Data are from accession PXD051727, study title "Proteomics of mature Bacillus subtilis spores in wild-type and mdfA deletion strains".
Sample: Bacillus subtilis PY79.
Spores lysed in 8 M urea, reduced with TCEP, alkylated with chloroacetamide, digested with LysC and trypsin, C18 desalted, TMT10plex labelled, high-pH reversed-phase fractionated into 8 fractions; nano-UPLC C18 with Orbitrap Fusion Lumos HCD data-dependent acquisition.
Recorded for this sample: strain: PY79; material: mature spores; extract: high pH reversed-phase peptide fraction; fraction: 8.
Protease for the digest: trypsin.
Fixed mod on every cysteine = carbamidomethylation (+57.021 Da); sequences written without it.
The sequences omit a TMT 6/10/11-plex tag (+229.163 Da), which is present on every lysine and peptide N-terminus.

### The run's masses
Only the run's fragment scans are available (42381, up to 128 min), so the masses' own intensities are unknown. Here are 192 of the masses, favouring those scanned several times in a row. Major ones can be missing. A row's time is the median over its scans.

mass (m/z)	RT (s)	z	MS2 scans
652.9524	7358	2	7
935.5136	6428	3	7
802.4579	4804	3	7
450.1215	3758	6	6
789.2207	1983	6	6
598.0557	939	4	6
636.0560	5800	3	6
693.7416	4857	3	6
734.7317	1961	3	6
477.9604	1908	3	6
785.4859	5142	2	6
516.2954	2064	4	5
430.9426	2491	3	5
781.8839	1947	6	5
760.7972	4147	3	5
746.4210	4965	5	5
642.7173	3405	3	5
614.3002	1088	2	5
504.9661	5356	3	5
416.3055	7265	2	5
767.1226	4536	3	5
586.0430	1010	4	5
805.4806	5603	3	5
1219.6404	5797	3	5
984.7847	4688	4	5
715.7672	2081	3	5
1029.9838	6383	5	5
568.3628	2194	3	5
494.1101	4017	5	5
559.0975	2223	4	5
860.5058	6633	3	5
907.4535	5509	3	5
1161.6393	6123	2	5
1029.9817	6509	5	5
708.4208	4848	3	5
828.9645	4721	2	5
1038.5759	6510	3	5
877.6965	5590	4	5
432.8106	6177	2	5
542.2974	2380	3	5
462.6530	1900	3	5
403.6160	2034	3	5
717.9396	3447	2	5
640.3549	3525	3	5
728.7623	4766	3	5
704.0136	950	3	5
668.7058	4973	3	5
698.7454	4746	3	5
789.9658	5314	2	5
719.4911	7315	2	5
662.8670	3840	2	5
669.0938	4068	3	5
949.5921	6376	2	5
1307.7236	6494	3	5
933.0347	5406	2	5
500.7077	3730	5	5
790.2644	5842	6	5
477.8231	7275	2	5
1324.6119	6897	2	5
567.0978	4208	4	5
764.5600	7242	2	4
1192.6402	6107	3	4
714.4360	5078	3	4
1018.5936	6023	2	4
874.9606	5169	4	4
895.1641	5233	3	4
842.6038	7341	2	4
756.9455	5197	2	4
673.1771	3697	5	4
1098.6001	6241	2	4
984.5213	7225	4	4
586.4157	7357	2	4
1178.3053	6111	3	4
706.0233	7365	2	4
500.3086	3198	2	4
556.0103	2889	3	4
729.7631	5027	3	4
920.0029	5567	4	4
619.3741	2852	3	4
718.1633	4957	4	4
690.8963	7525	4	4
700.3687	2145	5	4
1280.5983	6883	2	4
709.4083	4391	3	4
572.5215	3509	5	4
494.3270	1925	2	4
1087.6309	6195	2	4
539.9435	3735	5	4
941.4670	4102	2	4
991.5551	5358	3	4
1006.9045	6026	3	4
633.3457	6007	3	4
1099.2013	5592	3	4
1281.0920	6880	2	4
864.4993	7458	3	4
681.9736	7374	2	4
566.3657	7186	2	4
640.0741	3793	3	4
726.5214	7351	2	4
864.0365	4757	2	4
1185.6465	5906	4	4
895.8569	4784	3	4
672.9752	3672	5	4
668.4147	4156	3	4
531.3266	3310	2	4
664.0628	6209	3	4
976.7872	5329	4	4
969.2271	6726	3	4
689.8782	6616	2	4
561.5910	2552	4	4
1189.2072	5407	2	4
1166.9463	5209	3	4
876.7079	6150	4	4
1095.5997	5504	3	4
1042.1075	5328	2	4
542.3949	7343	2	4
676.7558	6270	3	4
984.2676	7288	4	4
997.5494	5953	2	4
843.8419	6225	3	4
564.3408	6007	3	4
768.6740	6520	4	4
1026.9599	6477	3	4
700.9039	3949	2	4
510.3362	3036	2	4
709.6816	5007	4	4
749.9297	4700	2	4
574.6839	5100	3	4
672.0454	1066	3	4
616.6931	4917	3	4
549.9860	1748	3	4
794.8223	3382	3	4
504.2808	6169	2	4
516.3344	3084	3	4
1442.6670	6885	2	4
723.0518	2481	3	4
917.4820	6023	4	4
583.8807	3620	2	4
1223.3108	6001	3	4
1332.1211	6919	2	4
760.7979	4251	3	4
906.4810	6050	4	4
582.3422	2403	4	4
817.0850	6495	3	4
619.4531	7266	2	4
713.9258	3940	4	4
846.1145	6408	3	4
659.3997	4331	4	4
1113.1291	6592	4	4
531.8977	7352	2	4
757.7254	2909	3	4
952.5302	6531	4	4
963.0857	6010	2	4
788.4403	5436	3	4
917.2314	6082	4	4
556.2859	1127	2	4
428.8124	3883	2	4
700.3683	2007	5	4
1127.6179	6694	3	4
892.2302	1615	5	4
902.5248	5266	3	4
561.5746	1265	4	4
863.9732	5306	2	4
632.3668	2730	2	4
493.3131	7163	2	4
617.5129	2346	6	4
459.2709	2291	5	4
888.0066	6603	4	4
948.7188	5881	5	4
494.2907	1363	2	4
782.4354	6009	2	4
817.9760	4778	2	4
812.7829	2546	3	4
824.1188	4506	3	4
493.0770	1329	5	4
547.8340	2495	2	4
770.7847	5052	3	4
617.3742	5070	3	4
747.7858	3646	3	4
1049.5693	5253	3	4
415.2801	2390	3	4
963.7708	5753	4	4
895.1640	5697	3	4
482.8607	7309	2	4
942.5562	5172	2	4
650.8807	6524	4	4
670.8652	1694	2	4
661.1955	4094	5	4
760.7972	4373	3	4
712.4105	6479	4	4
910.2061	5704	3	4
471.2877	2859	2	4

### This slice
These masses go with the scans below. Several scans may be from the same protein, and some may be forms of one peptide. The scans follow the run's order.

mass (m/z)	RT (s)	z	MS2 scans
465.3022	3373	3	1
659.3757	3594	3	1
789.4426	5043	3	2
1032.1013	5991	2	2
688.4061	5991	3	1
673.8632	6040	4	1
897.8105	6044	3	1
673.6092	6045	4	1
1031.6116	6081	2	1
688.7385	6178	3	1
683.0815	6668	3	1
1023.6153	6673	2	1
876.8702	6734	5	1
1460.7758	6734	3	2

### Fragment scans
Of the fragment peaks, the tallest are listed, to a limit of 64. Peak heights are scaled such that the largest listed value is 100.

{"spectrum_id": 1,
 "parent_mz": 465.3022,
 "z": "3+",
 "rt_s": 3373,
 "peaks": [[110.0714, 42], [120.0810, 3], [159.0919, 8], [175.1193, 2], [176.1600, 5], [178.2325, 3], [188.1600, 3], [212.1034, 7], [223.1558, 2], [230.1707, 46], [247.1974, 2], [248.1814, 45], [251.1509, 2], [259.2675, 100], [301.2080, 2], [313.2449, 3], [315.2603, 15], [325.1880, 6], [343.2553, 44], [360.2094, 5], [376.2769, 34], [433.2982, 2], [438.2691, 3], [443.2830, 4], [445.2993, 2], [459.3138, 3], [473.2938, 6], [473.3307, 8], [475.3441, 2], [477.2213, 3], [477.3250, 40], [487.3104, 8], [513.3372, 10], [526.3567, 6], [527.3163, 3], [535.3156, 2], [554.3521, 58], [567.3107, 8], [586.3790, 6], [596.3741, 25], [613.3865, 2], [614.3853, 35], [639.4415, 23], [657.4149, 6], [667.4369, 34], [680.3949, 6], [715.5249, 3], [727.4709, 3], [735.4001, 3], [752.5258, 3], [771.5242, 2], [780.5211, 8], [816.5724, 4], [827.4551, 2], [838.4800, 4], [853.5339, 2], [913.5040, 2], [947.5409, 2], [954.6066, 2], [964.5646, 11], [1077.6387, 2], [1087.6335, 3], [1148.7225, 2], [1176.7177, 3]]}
Peak identities: 554.3521 [b3]; 230.1707 [tag ion]; 343.2553 [b1]; 110.0714 [imm. H]; 477.3250 [y2]; 614.3853 [y3]; 376.2769 [y1]; 667.4369 [b4]; 596.3741 [y3-H2O]; 639.4415 [a4]; 315.2603 [a1]; 780.5211 [b5]; 212.1034 [internal PN]; 325.1880 [internal PNL]; 526.3567 [a3]; 459.3138 [y2-H2O]; 727.4709 [y4]; 752.5258 [a5]; 251.1509 [internal IH]; 223.1558 [internal IH-CO]
Candidate: IPNLIHTK - 0.99
From: Uncharacterized protein YyaL (yyaL, P37512)

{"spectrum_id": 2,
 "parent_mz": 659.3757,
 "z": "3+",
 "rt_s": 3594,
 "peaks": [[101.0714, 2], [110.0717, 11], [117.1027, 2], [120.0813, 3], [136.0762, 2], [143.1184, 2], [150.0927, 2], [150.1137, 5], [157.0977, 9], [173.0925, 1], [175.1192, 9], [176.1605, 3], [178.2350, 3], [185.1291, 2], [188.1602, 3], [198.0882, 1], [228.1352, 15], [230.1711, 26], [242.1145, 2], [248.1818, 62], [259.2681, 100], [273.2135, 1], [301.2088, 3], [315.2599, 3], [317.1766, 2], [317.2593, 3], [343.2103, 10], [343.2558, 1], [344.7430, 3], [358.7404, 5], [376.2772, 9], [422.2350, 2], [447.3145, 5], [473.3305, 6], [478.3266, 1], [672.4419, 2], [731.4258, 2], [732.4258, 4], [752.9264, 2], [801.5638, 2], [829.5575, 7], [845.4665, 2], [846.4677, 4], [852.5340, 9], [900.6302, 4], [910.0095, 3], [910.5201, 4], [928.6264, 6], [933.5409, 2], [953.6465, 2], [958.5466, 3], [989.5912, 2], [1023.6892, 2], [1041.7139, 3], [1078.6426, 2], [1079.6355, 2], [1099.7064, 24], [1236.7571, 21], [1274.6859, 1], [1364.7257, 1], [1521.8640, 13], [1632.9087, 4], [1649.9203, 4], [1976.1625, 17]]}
Peak identities: 230.1711 [tag ion]; 343.2103 [y3]; 175.1192 [y1]; 829.5575 [b3]; 928.6264 [b4]; 358.7404 [b2++]; 900.6302 [a4]; 120.0813 [imm. F]; 1041.7139 [b5]; 801.5638 [a3]
Candidate: KEIVIFGSADDPAR - 0.90
From: Uncharacterized protein YyaL (yyaL, P37512)

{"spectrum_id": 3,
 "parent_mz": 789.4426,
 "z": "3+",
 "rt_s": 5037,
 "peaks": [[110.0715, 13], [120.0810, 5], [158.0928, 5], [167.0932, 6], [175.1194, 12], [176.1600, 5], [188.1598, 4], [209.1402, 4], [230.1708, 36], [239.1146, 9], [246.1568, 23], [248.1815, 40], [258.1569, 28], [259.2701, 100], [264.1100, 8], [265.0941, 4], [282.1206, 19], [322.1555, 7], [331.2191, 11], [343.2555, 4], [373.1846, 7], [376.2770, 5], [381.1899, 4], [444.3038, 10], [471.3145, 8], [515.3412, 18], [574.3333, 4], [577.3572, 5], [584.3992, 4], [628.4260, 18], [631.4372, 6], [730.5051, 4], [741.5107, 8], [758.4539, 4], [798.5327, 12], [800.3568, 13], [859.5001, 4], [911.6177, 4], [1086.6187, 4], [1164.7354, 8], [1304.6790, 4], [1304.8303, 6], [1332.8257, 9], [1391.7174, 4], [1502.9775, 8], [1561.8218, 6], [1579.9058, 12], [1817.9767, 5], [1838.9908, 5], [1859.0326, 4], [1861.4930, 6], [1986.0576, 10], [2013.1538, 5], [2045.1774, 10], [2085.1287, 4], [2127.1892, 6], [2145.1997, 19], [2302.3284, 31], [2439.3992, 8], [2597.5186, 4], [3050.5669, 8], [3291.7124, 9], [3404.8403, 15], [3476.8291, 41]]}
Peak identities: 230.1708 [tag ion]; 258.1569 [y2-CH4SO]; 515.3412 [b3]; 628.4260 [b4]; 800.3568 [y7-CH4SO]; 175.1194 [y1]; 798.5327 [b6]; 331.2191 [b1]; 2045.1774 [b15]; 444.3038 [b2]; 741.5107 [b5]; 1502.9775 [b10]; 322.1555 [y2]; 373.1846 [y3-CH4SO]; 1561.8218 [y12-CH4SO]; 120.0810 [imm. F]; 158.0928 [y1-NH3]; 1391.7174 [y10-CH4SO]; 911.6177 [b7]; 1859.0326 [y15-CH4SO]; 1304.6790 [y9-CH4SO]
Candidate: TIALLGLSFKPNTDDM(ox)R - 0.99
From: UDP-glucose 6-dehydrogenase YwqF (ywqF, P96718)

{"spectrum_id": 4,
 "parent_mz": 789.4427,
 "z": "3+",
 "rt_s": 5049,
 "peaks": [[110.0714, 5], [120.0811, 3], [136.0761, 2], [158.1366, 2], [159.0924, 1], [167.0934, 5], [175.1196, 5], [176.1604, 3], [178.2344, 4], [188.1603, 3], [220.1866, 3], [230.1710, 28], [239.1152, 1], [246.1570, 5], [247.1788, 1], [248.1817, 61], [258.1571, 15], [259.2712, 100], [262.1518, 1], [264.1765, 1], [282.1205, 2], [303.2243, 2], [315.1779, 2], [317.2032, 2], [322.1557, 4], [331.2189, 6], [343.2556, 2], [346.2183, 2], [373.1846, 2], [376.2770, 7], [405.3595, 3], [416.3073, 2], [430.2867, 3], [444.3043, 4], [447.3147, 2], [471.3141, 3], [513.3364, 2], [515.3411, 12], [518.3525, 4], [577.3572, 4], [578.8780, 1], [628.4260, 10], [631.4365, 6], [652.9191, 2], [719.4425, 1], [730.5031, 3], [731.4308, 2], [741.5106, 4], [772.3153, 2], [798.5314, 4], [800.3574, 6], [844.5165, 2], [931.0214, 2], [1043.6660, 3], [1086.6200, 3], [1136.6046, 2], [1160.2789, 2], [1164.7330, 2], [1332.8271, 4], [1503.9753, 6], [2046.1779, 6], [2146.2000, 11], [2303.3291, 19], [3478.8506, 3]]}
Same precursor as scan 3 and at about the same time. Shared peaks include that scan's b1, b2, b3, b4, b5, b6, y1 and y2.
Peak identities: 230.1710 [tag ion]; 258.1571 [y2-CH4SO]; 515.3411 [b3]; 628.4260 [b4]; 331.2189 [b1]; 800.3574 [y7-CH4SO]; 175.1196 [y1]; 798.5314 [b6]; 444.3043 [b2]; 322.1557 [y2]; 741.5106 [b5]; 120.0811 [imm. F]; 373.1846 [y3-CH4SO]; 303.2243 [a1]; 416.3073 [a2]
Candidate: TIALLGLSFKPNTDDM(ox)R - 0.90
From: UDP-glucose 6-dehydrogenase YwqF (ywqF, P96718)

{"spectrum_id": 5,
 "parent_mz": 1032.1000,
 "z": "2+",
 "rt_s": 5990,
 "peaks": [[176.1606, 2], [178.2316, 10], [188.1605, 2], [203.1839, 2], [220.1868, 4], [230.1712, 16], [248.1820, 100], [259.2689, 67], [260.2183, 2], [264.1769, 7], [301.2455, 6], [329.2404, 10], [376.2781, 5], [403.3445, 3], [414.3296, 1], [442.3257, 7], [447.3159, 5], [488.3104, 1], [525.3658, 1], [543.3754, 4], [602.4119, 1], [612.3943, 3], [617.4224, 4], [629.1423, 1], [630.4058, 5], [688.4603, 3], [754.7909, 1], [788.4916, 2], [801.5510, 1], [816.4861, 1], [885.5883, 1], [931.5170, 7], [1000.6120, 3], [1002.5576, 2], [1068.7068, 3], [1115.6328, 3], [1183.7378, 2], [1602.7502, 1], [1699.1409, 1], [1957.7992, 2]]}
Peak identities: 230.1712 [tag ion]; 329.2404 [b1]; 931.5170 [b6]; 442.3257 [b2]; 301.2455 [a1]; 376.2781 [y1]; 447.3159 [y2]; 630.4058 [b4]; 617.4224 [y4]; 543.3754 [b3]; 688.4603 [y5]; 1068.7068 [y9-CH4SO]; 612.3943 [b4-H2O]; 1115.6328 [b8]; 1002.5576 [b7]; 1183.7378 [y10-CH4SO]; 788.4916 [a5]; 525.3658 [b3-H2O]; 801.5510 [y6]; 602.4119 [a4]; 414.3296 [a2]; 816.4861 [b5]
Candidate: VLTSWN(deam)ALM(ox)IAGLAK - 0.99
From: Uncharacterized protein YyaL (yyaL, P37512)

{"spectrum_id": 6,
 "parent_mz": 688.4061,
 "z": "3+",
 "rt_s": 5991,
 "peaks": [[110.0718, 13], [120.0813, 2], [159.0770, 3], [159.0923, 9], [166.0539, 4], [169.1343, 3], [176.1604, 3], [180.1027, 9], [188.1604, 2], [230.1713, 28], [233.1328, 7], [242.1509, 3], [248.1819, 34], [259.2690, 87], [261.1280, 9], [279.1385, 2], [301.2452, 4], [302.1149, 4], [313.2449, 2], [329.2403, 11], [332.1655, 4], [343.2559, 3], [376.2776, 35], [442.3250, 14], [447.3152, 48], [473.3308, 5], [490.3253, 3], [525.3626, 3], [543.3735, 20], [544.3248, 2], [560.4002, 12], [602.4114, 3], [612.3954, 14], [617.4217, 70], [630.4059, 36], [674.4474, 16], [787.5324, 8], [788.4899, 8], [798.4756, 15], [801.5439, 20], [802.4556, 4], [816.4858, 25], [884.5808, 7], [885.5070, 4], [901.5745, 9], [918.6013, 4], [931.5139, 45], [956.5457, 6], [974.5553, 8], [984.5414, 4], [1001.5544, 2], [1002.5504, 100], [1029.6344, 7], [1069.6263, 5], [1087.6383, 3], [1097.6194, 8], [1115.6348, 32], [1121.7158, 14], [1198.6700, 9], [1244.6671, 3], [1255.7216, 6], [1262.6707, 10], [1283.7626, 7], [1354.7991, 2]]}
Same neutral mass as scan 5, in a different charge state and at about the same time. Recurring here: scan 5's b5, b6, b7, b8, y1, y2, y4 and y6.
Peak identities: 1002.5504 [b7]; 617.4217 [y4]; 447.3152 [y2]; 931.5139 [b6]; 630.4059 [b4]; 376.2776 [y1]; 1115.6348 [b8]; 230.1713 [tag ion]; 816.4858 [b5]; 801.5439 [y6]; 543.3735 [b3]; 798.4756 [b5-H2O]; 612.3954 [b4-H2O]; 442.3250 [b2]; 560.4002 [y3]; 329.2403 [b1]; 1262.6707 [b9]; 261.1280 [internal LM(ox)]; 159.0923 [imm. W]; 1198.6700 [b9-CH4SO]; 1097.6194 [b8-H2O]; 974.5553 [a7]; 788.4899 [a5]; 233.1328 [internal LM(ox)-CO]; 884.5808 [y7-CH4SO]; 301.2452 [a1]; 984.5414 [b7-H2O]; 332.1655 [internal ALM(ox)]; 302.1149 [internal WN(deam)]; 1087.6383 [a8]; 525.3626 [b3-H2O]; 242.1509 [internal IAG]; 602.4114 [a4]; 1244.6671 [b9-H2O]
Candidate: VLTSWN(deam)ALM(ox)IAGLAK - 0.99
From: Uncharacterized protein YyaL (yyaL, P37512)

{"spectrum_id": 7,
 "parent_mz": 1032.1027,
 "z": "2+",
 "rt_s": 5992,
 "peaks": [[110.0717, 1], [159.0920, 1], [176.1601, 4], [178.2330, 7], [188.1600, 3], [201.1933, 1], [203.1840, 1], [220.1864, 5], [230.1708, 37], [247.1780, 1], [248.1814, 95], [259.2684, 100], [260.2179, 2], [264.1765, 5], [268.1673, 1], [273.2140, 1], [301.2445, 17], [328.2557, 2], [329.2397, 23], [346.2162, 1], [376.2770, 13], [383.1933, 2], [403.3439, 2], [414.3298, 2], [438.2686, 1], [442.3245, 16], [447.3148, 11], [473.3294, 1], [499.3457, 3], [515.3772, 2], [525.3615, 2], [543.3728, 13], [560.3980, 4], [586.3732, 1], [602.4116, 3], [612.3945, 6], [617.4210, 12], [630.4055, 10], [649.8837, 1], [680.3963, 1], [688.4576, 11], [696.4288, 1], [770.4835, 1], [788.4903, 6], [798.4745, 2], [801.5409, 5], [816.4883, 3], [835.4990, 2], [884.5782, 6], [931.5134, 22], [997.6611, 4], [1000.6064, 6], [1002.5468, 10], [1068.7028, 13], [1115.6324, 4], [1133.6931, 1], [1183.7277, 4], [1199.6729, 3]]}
The same precursor as scan 5 and at about the same time. Recurring here: that scan's b6, b7, b8, y1, y2, y4, y5 and y6.
Peak identities: 230.1708 [tag ion]; 329.2397 [b1]; 931.5134 [b6]; 301.2445 [a1]; 442.3245 [b2]; 543.3728 [b3]; 376.2770 [y1]; 1068.7028 [y9-CH4SO]; 617.4210 [y4]; 447.3148 [y2]; 688.4576 [y5]; 1002.5468 [b7]; 630.4055 [b4]; 612.3945 [b4-H2O]; 884.5782 [y7-CH4SO]; 788.4903 [a5]; 801.5409 [y6]; 1183.7277 [y10-CH4SO]; 997.6611 [y8-CH4SO]; 560.3980 [y3]; 1115.6324 [b8]; 602.4116 [a4]; 816.4883 [b5]; 798.4745 [b5-H2O]; 525.3615 [b3-H2O]; 515.3772 [a3]; 414.3298 [a2]; 159.0920 [imm. W]
Candidate: VLTSWN(deam)ALM(ox)IAGLAK - 0.99
From: Uncharacterized protein YyaL (yyaL, P37512)

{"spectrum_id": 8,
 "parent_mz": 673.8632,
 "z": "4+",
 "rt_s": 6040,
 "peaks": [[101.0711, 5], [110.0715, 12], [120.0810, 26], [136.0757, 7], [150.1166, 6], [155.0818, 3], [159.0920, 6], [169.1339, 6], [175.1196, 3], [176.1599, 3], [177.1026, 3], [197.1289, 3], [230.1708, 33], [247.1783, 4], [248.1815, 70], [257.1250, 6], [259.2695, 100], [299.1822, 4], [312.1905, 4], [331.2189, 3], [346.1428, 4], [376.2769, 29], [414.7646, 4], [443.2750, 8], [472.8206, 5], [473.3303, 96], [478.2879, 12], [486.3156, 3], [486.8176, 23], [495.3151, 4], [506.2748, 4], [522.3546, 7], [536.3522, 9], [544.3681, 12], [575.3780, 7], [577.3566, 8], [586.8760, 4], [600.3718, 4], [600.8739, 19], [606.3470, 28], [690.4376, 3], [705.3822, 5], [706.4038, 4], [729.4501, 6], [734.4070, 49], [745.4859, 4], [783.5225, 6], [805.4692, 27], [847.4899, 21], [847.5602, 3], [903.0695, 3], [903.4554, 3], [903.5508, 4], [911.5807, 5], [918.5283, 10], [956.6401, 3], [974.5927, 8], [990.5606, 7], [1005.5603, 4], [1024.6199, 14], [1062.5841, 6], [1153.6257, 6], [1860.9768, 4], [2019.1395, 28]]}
Peak identities: 473.3303 [y2]; 734.4070 [b4]; 230.1708 [tag ion]; 376.2769 [y1]; 606.3470 [b3]; 120.0810 [imm. F]; 847.4899 [b5]; 478.2879 [b2]; 544.3681 [y3]; 918.5283 [b6]; 990.5606 [y8]; 136.0757 [imm. Y]; 729.4501 [y5]; 1153.6257 [y9]; 1062.5841 [b8]; 257.1250 [internal GQA]; 101.0711 [imm. Q]; 1005.5603 [b7]; 331.2189 [b1]
Candidate: TFQQLASGFDTIYGGFGQAPK at M+1 - 0.99
From: Uncharacterized protein YyaL (yyaL, P37512)

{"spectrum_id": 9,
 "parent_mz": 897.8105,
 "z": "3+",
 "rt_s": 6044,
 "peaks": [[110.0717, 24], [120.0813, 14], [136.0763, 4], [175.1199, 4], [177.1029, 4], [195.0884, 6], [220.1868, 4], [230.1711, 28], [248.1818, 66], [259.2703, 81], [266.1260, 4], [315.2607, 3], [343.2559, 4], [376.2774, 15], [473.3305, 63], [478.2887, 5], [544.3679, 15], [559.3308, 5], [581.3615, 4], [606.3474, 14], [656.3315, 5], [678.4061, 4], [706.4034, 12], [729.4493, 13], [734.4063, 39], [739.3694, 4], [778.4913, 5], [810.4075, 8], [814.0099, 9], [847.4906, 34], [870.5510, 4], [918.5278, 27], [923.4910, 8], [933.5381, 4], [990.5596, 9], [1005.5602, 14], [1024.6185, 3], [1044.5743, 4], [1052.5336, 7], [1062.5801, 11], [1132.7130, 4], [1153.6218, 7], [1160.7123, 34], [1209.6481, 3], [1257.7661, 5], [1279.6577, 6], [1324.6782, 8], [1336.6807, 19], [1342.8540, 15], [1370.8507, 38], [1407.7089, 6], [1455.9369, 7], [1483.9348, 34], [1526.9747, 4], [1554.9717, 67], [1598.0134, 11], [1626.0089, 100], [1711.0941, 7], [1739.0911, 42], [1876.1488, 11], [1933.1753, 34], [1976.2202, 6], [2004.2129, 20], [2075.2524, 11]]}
Peak identities: 473.3305 [y2]; 734.4063 [b4]; 847.4906 [b5]; 230.1711 [tag ion]; 918.5278 [b6]; 376.2774 [y1]; 544.3679 [y3]; 120.0813 [imm. F]; 606.3474 [b3]; 1005.5602 [b7]; 729.4493 [y5]; 1062.5801 [b8]; 990.5596 [y8]; 1324.6782 [b10]; 1153.6218 [y9]; 1407.7089 [b11-H2O]; 478.2887 [b2]; 136.0763 [imm. Y]; 1044.5743 [b8-H2O]; 933.5381 [y7]; 1209.6481 [b9]
Candidate: TFQQLASGFDTIYGGFGQAPK - 0.99
From: Uncharacterized protein YyaL (yyaL, P37512)

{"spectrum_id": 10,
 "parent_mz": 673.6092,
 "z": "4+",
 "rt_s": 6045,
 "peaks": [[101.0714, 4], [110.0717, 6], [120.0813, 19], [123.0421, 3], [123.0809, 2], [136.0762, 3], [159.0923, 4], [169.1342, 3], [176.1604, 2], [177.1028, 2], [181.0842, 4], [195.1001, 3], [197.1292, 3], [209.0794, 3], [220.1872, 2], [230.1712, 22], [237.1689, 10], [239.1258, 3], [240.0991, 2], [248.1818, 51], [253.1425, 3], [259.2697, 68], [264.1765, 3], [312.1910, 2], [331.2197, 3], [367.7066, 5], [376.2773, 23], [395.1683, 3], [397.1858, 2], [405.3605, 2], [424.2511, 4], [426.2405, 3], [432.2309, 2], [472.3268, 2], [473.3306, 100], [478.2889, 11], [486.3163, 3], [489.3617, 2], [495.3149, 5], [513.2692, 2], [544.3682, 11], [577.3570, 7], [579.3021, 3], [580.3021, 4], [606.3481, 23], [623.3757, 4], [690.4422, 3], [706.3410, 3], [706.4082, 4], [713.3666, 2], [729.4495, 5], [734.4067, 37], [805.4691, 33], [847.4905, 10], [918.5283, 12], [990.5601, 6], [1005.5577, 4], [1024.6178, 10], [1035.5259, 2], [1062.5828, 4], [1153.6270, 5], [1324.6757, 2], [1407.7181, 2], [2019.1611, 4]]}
The same neutral mass as scan 9, in a different charge state and at about the same time. Shared peaks include that scan's b8, b10, y1, y2, y3, y5, y8 and y9.
Peak identities: 473.3306 [y2]; 734.4067 [b4]; 606.3481 [b3]; 376.2773 [y1]; 230.1712 [tag ion]; 120.0813 [imm. F]; 918.5283 [b6]; 478.2889 [b2]; 544.3682 [y3]; 847.4905 [b5]; 237.1689 [y2++]; 990.5601 [y8]; 729.4495 [y5]; 1153.6270 [y9]; 1005.5577 [b7]; 706.4082 [a4]; 101.0714 [imm. Q]; 1062.5828 [b8]; 331.2197 [b1]; 136.0762 [imm. Y]; 264.1765 [y3-NH3++]; 1407.7181 [b11-H2O]; 1324.6757 [b10]
Candidate: TFQQLASGFDTIYGGFGQAPK - 0.99
From: Uncharacterized protein YyaL (yyaL, P37512)

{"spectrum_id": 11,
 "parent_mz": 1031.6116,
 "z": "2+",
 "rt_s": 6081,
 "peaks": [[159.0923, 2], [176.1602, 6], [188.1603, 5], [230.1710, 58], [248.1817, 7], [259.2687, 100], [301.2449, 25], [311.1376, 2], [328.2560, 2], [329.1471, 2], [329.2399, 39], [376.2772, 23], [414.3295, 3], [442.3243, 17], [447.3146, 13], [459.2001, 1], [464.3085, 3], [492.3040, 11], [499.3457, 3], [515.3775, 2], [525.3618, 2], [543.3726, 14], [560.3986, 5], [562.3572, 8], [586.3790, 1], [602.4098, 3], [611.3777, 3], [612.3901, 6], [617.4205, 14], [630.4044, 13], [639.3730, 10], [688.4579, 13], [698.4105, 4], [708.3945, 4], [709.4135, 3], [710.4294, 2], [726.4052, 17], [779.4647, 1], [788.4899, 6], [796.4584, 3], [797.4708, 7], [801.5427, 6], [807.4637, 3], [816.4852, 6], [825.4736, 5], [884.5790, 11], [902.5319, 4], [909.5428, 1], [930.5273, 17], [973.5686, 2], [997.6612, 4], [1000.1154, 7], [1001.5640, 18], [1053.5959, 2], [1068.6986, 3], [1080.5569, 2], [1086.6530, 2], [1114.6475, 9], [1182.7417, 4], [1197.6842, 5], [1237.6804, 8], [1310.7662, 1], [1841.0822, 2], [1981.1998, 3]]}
Against scan 5, the neutral mass is about 0.98 Da lighter. Shared peaks include scan 5's b3, b4, b5, y1, y2, y4, y5 and y6. Moved by the same mass: that scan's b6 to 930.5273, b7 to 1001.5640, b8 to 1114.6475.
Peak identities: 230.1710 [tag ion]; 329.2399 [b1]; 301.2449 [a1]; 376.2772 [y1]; 1001.5640 [b7]; 930.5273 [b6]; 442.3243 [b2]; 543.3726 [b3]; 617.4205 [y4]; 688.4579 [y5]; 630.4044 [b4]; 447.3146 [y2]; 884.5790 [y7-CH4SO]; 1114.6475 [b8]; 612.3901 [b4-H2O]; 801.5427 [y6]; 788.4899 [a5]; 816.4852 [b5]; 1197.6842 [b9-CH4SO]; 560.3986 [y3]; 997.6612 [y8-CH4SO]; 902.5319 [a6]; 1182.7417 [y10-CH4SO]; 414.3295 [a2]; 1068.6986 [y9-CH4SO]; 602.4098 [a4]; 525.3618 [b3-H2O]; 973.5686 [a7]; 159.0923 [imm. W]; 515.3775 [a3]; 1086.6530 [a8]; 459.2001 [internal SWNA]; 1310.7662 [b10-CH4SO]
Candidate: VLTSWNALM(ox)IAGLAK - 0.99
From: Uncharacterized protein YyaL (yyaL, P37512)

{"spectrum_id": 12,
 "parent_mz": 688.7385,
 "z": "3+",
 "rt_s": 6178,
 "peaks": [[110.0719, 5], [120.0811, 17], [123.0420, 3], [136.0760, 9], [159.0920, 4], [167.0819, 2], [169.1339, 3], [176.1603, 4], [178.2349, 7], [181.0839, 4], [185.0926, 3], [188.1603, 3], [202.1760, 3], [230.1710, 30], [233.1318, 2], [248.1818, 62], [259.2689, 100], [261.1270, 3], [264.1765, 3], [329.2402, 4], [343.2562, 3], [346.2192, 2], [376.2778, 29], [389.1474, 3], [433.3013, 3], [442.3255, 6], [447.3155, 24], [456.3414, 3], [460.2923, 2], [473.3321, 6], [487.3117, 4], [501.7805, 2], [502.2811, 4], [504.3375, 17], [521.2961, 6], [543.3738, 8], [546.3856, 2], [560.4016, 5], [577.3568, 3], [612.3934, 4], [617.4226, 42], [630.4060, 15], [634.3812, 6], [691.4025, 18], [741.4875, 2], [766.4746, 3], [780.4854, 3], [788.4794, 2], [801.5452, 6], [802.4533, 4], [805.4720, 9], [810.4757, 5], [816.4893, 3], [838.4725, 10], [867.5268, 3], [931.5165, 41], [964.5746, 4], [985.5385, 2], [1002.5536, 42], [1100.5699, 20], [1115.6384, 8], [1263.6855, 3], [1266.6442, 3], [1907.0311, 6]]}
Peak identities: 1002.5536 [b7]; 617.4226 [y4]; 931.5165 [b6]; 230.1710 [tag ion]; 376.2778 [y1]; 447.3155 [y2]; 630.4060 [b4]; 543.3738 [b3]; 1115.6384 [b8]; 801.5452 [y6]; 442.3255 [b2]; 560.4016 [y3]; 159.0920 [imm. W]; 329.2402 [b1]; 612.3934 [b4-H2O]; 389.1474 [internal SWN(deam)]; 816.4893 [b5]
Candidate: VLTSWN(deam)ALM(ox)IAGLAK at M+1 - 0.90
From: Uncharacterized protein YyaL (yyaL, P37512)

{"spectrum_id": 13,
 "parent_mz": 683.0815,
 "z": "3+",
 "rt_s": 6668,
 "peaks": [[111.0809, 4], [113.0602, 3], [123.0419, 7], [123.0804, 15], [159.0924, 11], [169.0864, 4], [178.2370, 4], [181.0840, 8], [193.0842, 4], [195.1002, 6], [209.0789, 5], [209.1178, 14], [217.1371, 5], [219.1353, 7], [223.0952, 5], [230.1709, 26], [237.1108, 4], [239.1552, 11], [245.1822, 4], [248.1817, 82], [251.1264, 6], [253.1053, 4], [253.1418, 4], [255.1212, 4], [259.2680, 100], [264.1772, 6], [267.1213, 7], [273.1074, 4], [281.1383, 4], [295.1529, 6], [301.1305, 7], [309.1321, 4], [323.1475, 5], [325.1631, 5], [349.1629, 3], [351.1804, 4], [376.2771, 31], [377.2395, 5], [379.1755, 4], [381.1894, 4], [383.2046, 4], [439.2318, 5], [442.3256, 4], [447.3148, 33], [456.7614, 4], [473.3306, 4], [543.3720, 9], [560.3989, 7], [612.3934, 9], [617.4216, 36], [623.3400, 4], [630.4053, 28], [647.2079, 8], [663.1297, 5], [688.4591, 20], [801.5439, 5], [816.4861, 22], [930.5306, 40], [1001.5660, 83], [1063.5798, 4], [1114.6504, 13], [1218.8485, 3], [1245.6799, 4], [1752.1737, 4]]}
Peak identities: 1001.5660 [b7]; 930.5306 [b6]; 617.4216 [y4]; 447.3148 [y2]; 376.2771 [y1]; 630.4053 [b4]; 230.1709 [tag ion]; 816.4861 [b5]; 688.4591 [y5]; 1114.6504 [b8]; 159.0924 [imm. W]; 543.3720 [b3]; 612.3934 [b4-H2O]; 301.1305 [internal WN]; 560.3989 [y3]; 801.5439 [y6]; 442.3256 [b2]
Candidate: VLTSWNALMIAGLAK at M+1 - 0.99
From: Uncharacterized protein YyaL (yyaL, P37512)

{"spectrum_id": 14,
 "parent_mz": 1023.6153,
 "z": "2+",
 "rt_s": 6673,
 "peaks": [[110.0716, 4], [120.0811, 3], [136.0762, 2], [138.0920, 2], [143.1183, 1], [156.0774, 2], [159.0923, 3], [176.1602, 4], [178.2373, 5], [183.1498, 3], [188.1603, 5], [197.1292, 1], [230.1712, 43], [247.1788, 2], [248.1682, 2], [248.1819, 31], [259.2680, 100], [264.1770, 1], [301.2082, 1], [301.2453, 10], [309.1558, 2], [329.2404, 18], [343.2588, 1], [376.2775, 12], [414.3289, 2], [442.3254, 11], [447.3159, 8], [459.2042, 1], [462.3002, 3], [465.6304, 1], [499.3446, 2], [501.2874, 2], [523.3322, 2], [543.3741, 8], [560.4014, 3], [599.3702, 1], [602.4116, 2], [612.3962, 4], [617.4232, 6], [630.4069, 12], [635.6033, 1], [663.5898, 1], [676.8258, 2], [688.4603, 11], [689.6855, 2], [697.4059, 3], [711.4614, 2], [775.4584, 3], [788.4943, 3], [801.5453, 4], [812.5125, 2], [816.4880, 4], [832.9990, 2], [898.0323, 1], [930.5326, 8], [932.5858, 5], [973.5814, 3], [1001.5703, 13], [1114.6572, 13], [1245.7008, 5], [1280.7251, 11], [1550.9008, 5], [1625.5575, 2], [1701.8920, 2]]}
Relative to scan 11, this peptide measures about 15.99 Da lighter. Shared peaks include that scan's b7, b8, y1, y2, y3, y4, y5 and y6.
Peak identities: 230.1712 [tag ion]; 329.2404 [b1]; 1114.6572 [b8]; 1001.5703 [b7]; 376.2775 [y1]; 630.4069 [b4]; 688.4603 [y5]; 442.3254 [b2]; 301.2453 [a1]; 447.3159 [y2]; 930.5326 [b6]; 543.3741 [b3]; 617.4232 [y4]; 932.5858 [y7]; 1245.7008 [b9]; 612.3962 [b4-H2O]; 801.5453 [y6]; 816.4880 [b5]; 560.4014 [y3]; 788.4943 [a5]; 159.0923 [imm. W]; 602.4116 [a4]; 414.3289 [a2]; 459.2042 [internal SWNA]
Candidate: VLTSWNALMIAGLAK - 0.99
From: Uncharacterized protein YyaL (yyaL, P37512)

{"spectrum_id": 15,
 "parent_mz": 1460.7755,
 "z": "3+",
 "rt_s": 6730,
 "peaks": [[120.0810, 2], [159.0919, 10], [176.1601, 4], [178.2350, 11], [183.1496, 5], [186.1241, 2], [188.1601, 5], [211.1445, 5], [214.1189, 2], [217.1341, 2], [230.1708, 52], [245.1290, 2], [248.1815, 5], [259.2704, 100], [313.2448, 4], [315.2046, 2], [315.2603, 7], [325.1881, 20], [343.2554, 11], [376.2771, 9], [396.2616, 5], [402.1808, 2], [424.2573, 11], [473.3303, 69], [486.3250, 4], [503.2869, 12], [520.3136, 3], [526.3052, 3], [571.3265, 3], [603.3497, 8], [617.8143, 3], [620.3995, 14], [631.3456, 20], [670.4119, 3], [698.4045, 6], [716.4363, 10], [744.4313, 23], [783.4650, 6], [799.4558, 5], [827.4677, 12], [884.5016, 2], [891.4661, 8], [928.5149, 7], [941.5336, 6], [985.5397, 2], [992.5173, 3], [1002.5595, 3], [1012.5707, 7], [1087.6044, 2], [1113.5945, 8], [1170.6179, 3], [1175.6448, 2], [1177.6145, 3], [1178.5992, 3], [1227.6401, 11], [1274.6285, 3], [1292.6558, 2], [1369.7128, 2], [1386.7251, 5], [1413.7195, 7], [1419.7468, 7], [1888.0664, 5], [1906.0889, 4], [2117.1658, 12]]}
Peak identities: 473.3303 [y2]; 230.1708 [tag ion]; 744.4313 [b4]; 325.1881 [internal PLN]; 631.3456 [b3]; 620.3995 [y3]; 503.2869 [b2]; 2117.1658 [y14]; 827.4677 [b5-CH4SO]; 343.2554 [b1]; 1227.6401 [b10-CH4SO]; 424.2573 [internal PLNV]; 716.4363 [a4]; 159.0919 [imm. W]; 376.2771 [y1]; 1113.5945 [b8-CH4SO]; 891.4661 [b5]; 603.3497 [a3]; 315.2603 [a1]; 1419.7468 [y10]; 928.5149 [b6-CH4SO]; 1413.7195 [b11-CH4SO]; 1012.5707 [y7]; 698.4045 [internal PDQK]; 783.4650 [y4]; 941.5336 [y6]; 183.1496 [internal PL-CO]; 211.1445 [internal PL]; 486.3250 [internal QK]; 992.5173 [b6]; 1170.6179 [b9-CH4SO]; 571.3265 [internal PLNVF]; 214.1189 [internal NV]; 245.1290 [internal PF]; 186.1241 [internal NV-CO]; 402.1808 [internal CQL]; 1175.6448 [y8]; 217.1341 [internal PF-CO]; 120.0810 [imm. F]; 985.5397 [b7-CH4SO]
Candidate: ICQLM(ox)TGQGGWPLNVFITPDQKPFYAGTYFPK at M+2 - 0.95
From: Uncharacterized protein YyaL (yyaL, P37512)

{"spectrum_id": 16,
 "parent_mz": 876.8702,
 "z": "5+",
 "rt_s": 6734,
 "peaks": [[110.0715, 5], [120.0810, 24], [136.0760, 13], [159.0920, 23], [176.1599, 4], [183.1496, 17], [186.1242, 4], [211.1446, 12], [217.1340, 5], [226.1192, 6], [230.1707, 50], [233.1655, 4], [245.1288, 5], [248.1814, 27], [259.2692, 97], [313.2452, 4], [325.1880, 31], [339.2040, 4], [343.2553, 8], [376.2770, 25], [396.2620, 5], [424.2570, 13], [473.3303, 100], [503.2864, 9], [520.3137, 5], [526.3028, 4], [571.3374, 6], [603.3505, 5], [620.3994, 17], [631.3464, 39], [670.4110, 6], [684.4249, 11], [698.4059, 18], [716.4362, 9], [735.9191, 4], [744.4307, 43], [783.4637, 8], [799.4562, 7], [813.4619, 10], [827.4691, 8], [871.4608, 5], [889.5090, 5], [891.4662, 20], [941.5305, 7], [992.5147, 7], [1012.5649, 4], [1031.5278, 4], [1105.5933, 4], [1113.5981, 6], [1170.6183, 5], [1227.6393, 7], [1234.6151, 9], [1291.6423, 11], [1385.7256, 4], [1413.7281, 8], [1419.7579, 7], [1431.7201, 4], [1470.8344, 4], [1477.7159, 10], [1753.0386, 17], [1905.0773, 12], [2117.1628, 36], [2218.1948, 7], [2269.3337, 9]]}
Peak identities: 473.3303 [y2]; 230.1707 [tag ion]; 744.4307 [b4]; 631.3464 [b3]; 2117.1628 [y14]; 325.1880 [internal PLN]; 376.2770 [y1]; 120.0810 [imm. F]; 159.0920 [imm. W]; 891.4662 [b5]; 698.4059 [internal PDQK]; 620.3994 [y3]; 183.1496 [internal PL-CO]; 136.0760 [imm. Y]; 424.2570 [internal PLNV]; 211.1446 [internal PL]; 1905.0773 [y12]; 1291.6423 [b10]; 1477.7159 [b11]; 716.4362 [a4]; 1234.6151 [b9]; 503.2864 [b2]; 827.4691 [b5-CH4SO]; 1413.7281 [b11-CH4SO]; 783.4637 [y4]; 343.2553 [b1]; 992.5147 [b6]; 2218.1948 [y15]; 1419.7579 [y10]; 941.5305 [y6]; 1227.6393 [b10-CH4SO]; 1113.5981 [b8-CH4SO]; 1170.6183 [b9-CH4SO]; 245.1288 [internal PF]; 217.1340 [internal PF-CO]; 603.3505 [a3]; 1031.5278 [b7-H2O]; 1012.5649 [y7]
Candidate: ICQLM(ox)TGQGGWPLNVFITPDQKPFYAGTYFPK at M+2 - 0.95
From: Uncharacterized protein YyaL (yyaL, P37512)

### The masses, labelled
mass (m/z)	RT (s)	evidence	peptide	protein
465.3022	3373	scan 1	IPNLIHTK	yyaL
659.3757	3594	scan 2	KEIVIFGSADDPAR	yyaL
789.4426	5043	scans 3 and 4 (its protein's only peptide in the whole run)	TIALLGLSFKPNTDDM(ox)R	ywqF (rests on one peptide)
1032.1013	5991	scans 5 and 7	VLTSWN(deam)ALM(ox)IAGLAK	yyaL
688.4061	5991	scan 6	VLTSWN(deam)ALM(ox)IAGLAK	yyaL
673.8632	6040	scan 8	TFQQLASGFDTIYGGFGQAPK at M+1	yyaL
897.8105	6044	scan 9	TFQQLASGFDTIYGGFGQAPK	yyaL
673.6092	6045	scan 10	TFQQLASGFDTIYGGFGQAPK	yyaL
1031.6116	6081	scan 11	VLTSWNALM(ox)IAGLAK	yyaL
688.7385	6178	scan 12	VLTSWN(deam)ALM(ox)IAGLAK at M+1	yyaL
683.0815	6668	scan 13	VLTSWNALMIAGLAK at M+1	yyaL
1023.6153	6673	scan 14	VLTSWNALMIAGLAK	yyaL
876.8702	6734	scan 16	ICQLM(ox)TGQGGWPLNVFITPDQKPFYAGTYFPK at M+2	yyaL
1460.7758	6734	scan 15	ICQLM(ox)TGQGGWPLNVFITPDQKPFYAGTYFPK at M+2	yyaL

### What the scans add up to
- Scans 1, 2, 5, 6, 7, 8, 9, 10, 11, 12, 13, 14, 15 and 16: 5 peptides of Uncharacterized protein YyaL (yyaL, P37512). These scans cover residues 99-130, 188-208, 368-375, 417-431 and 604-617 of its 689 residues.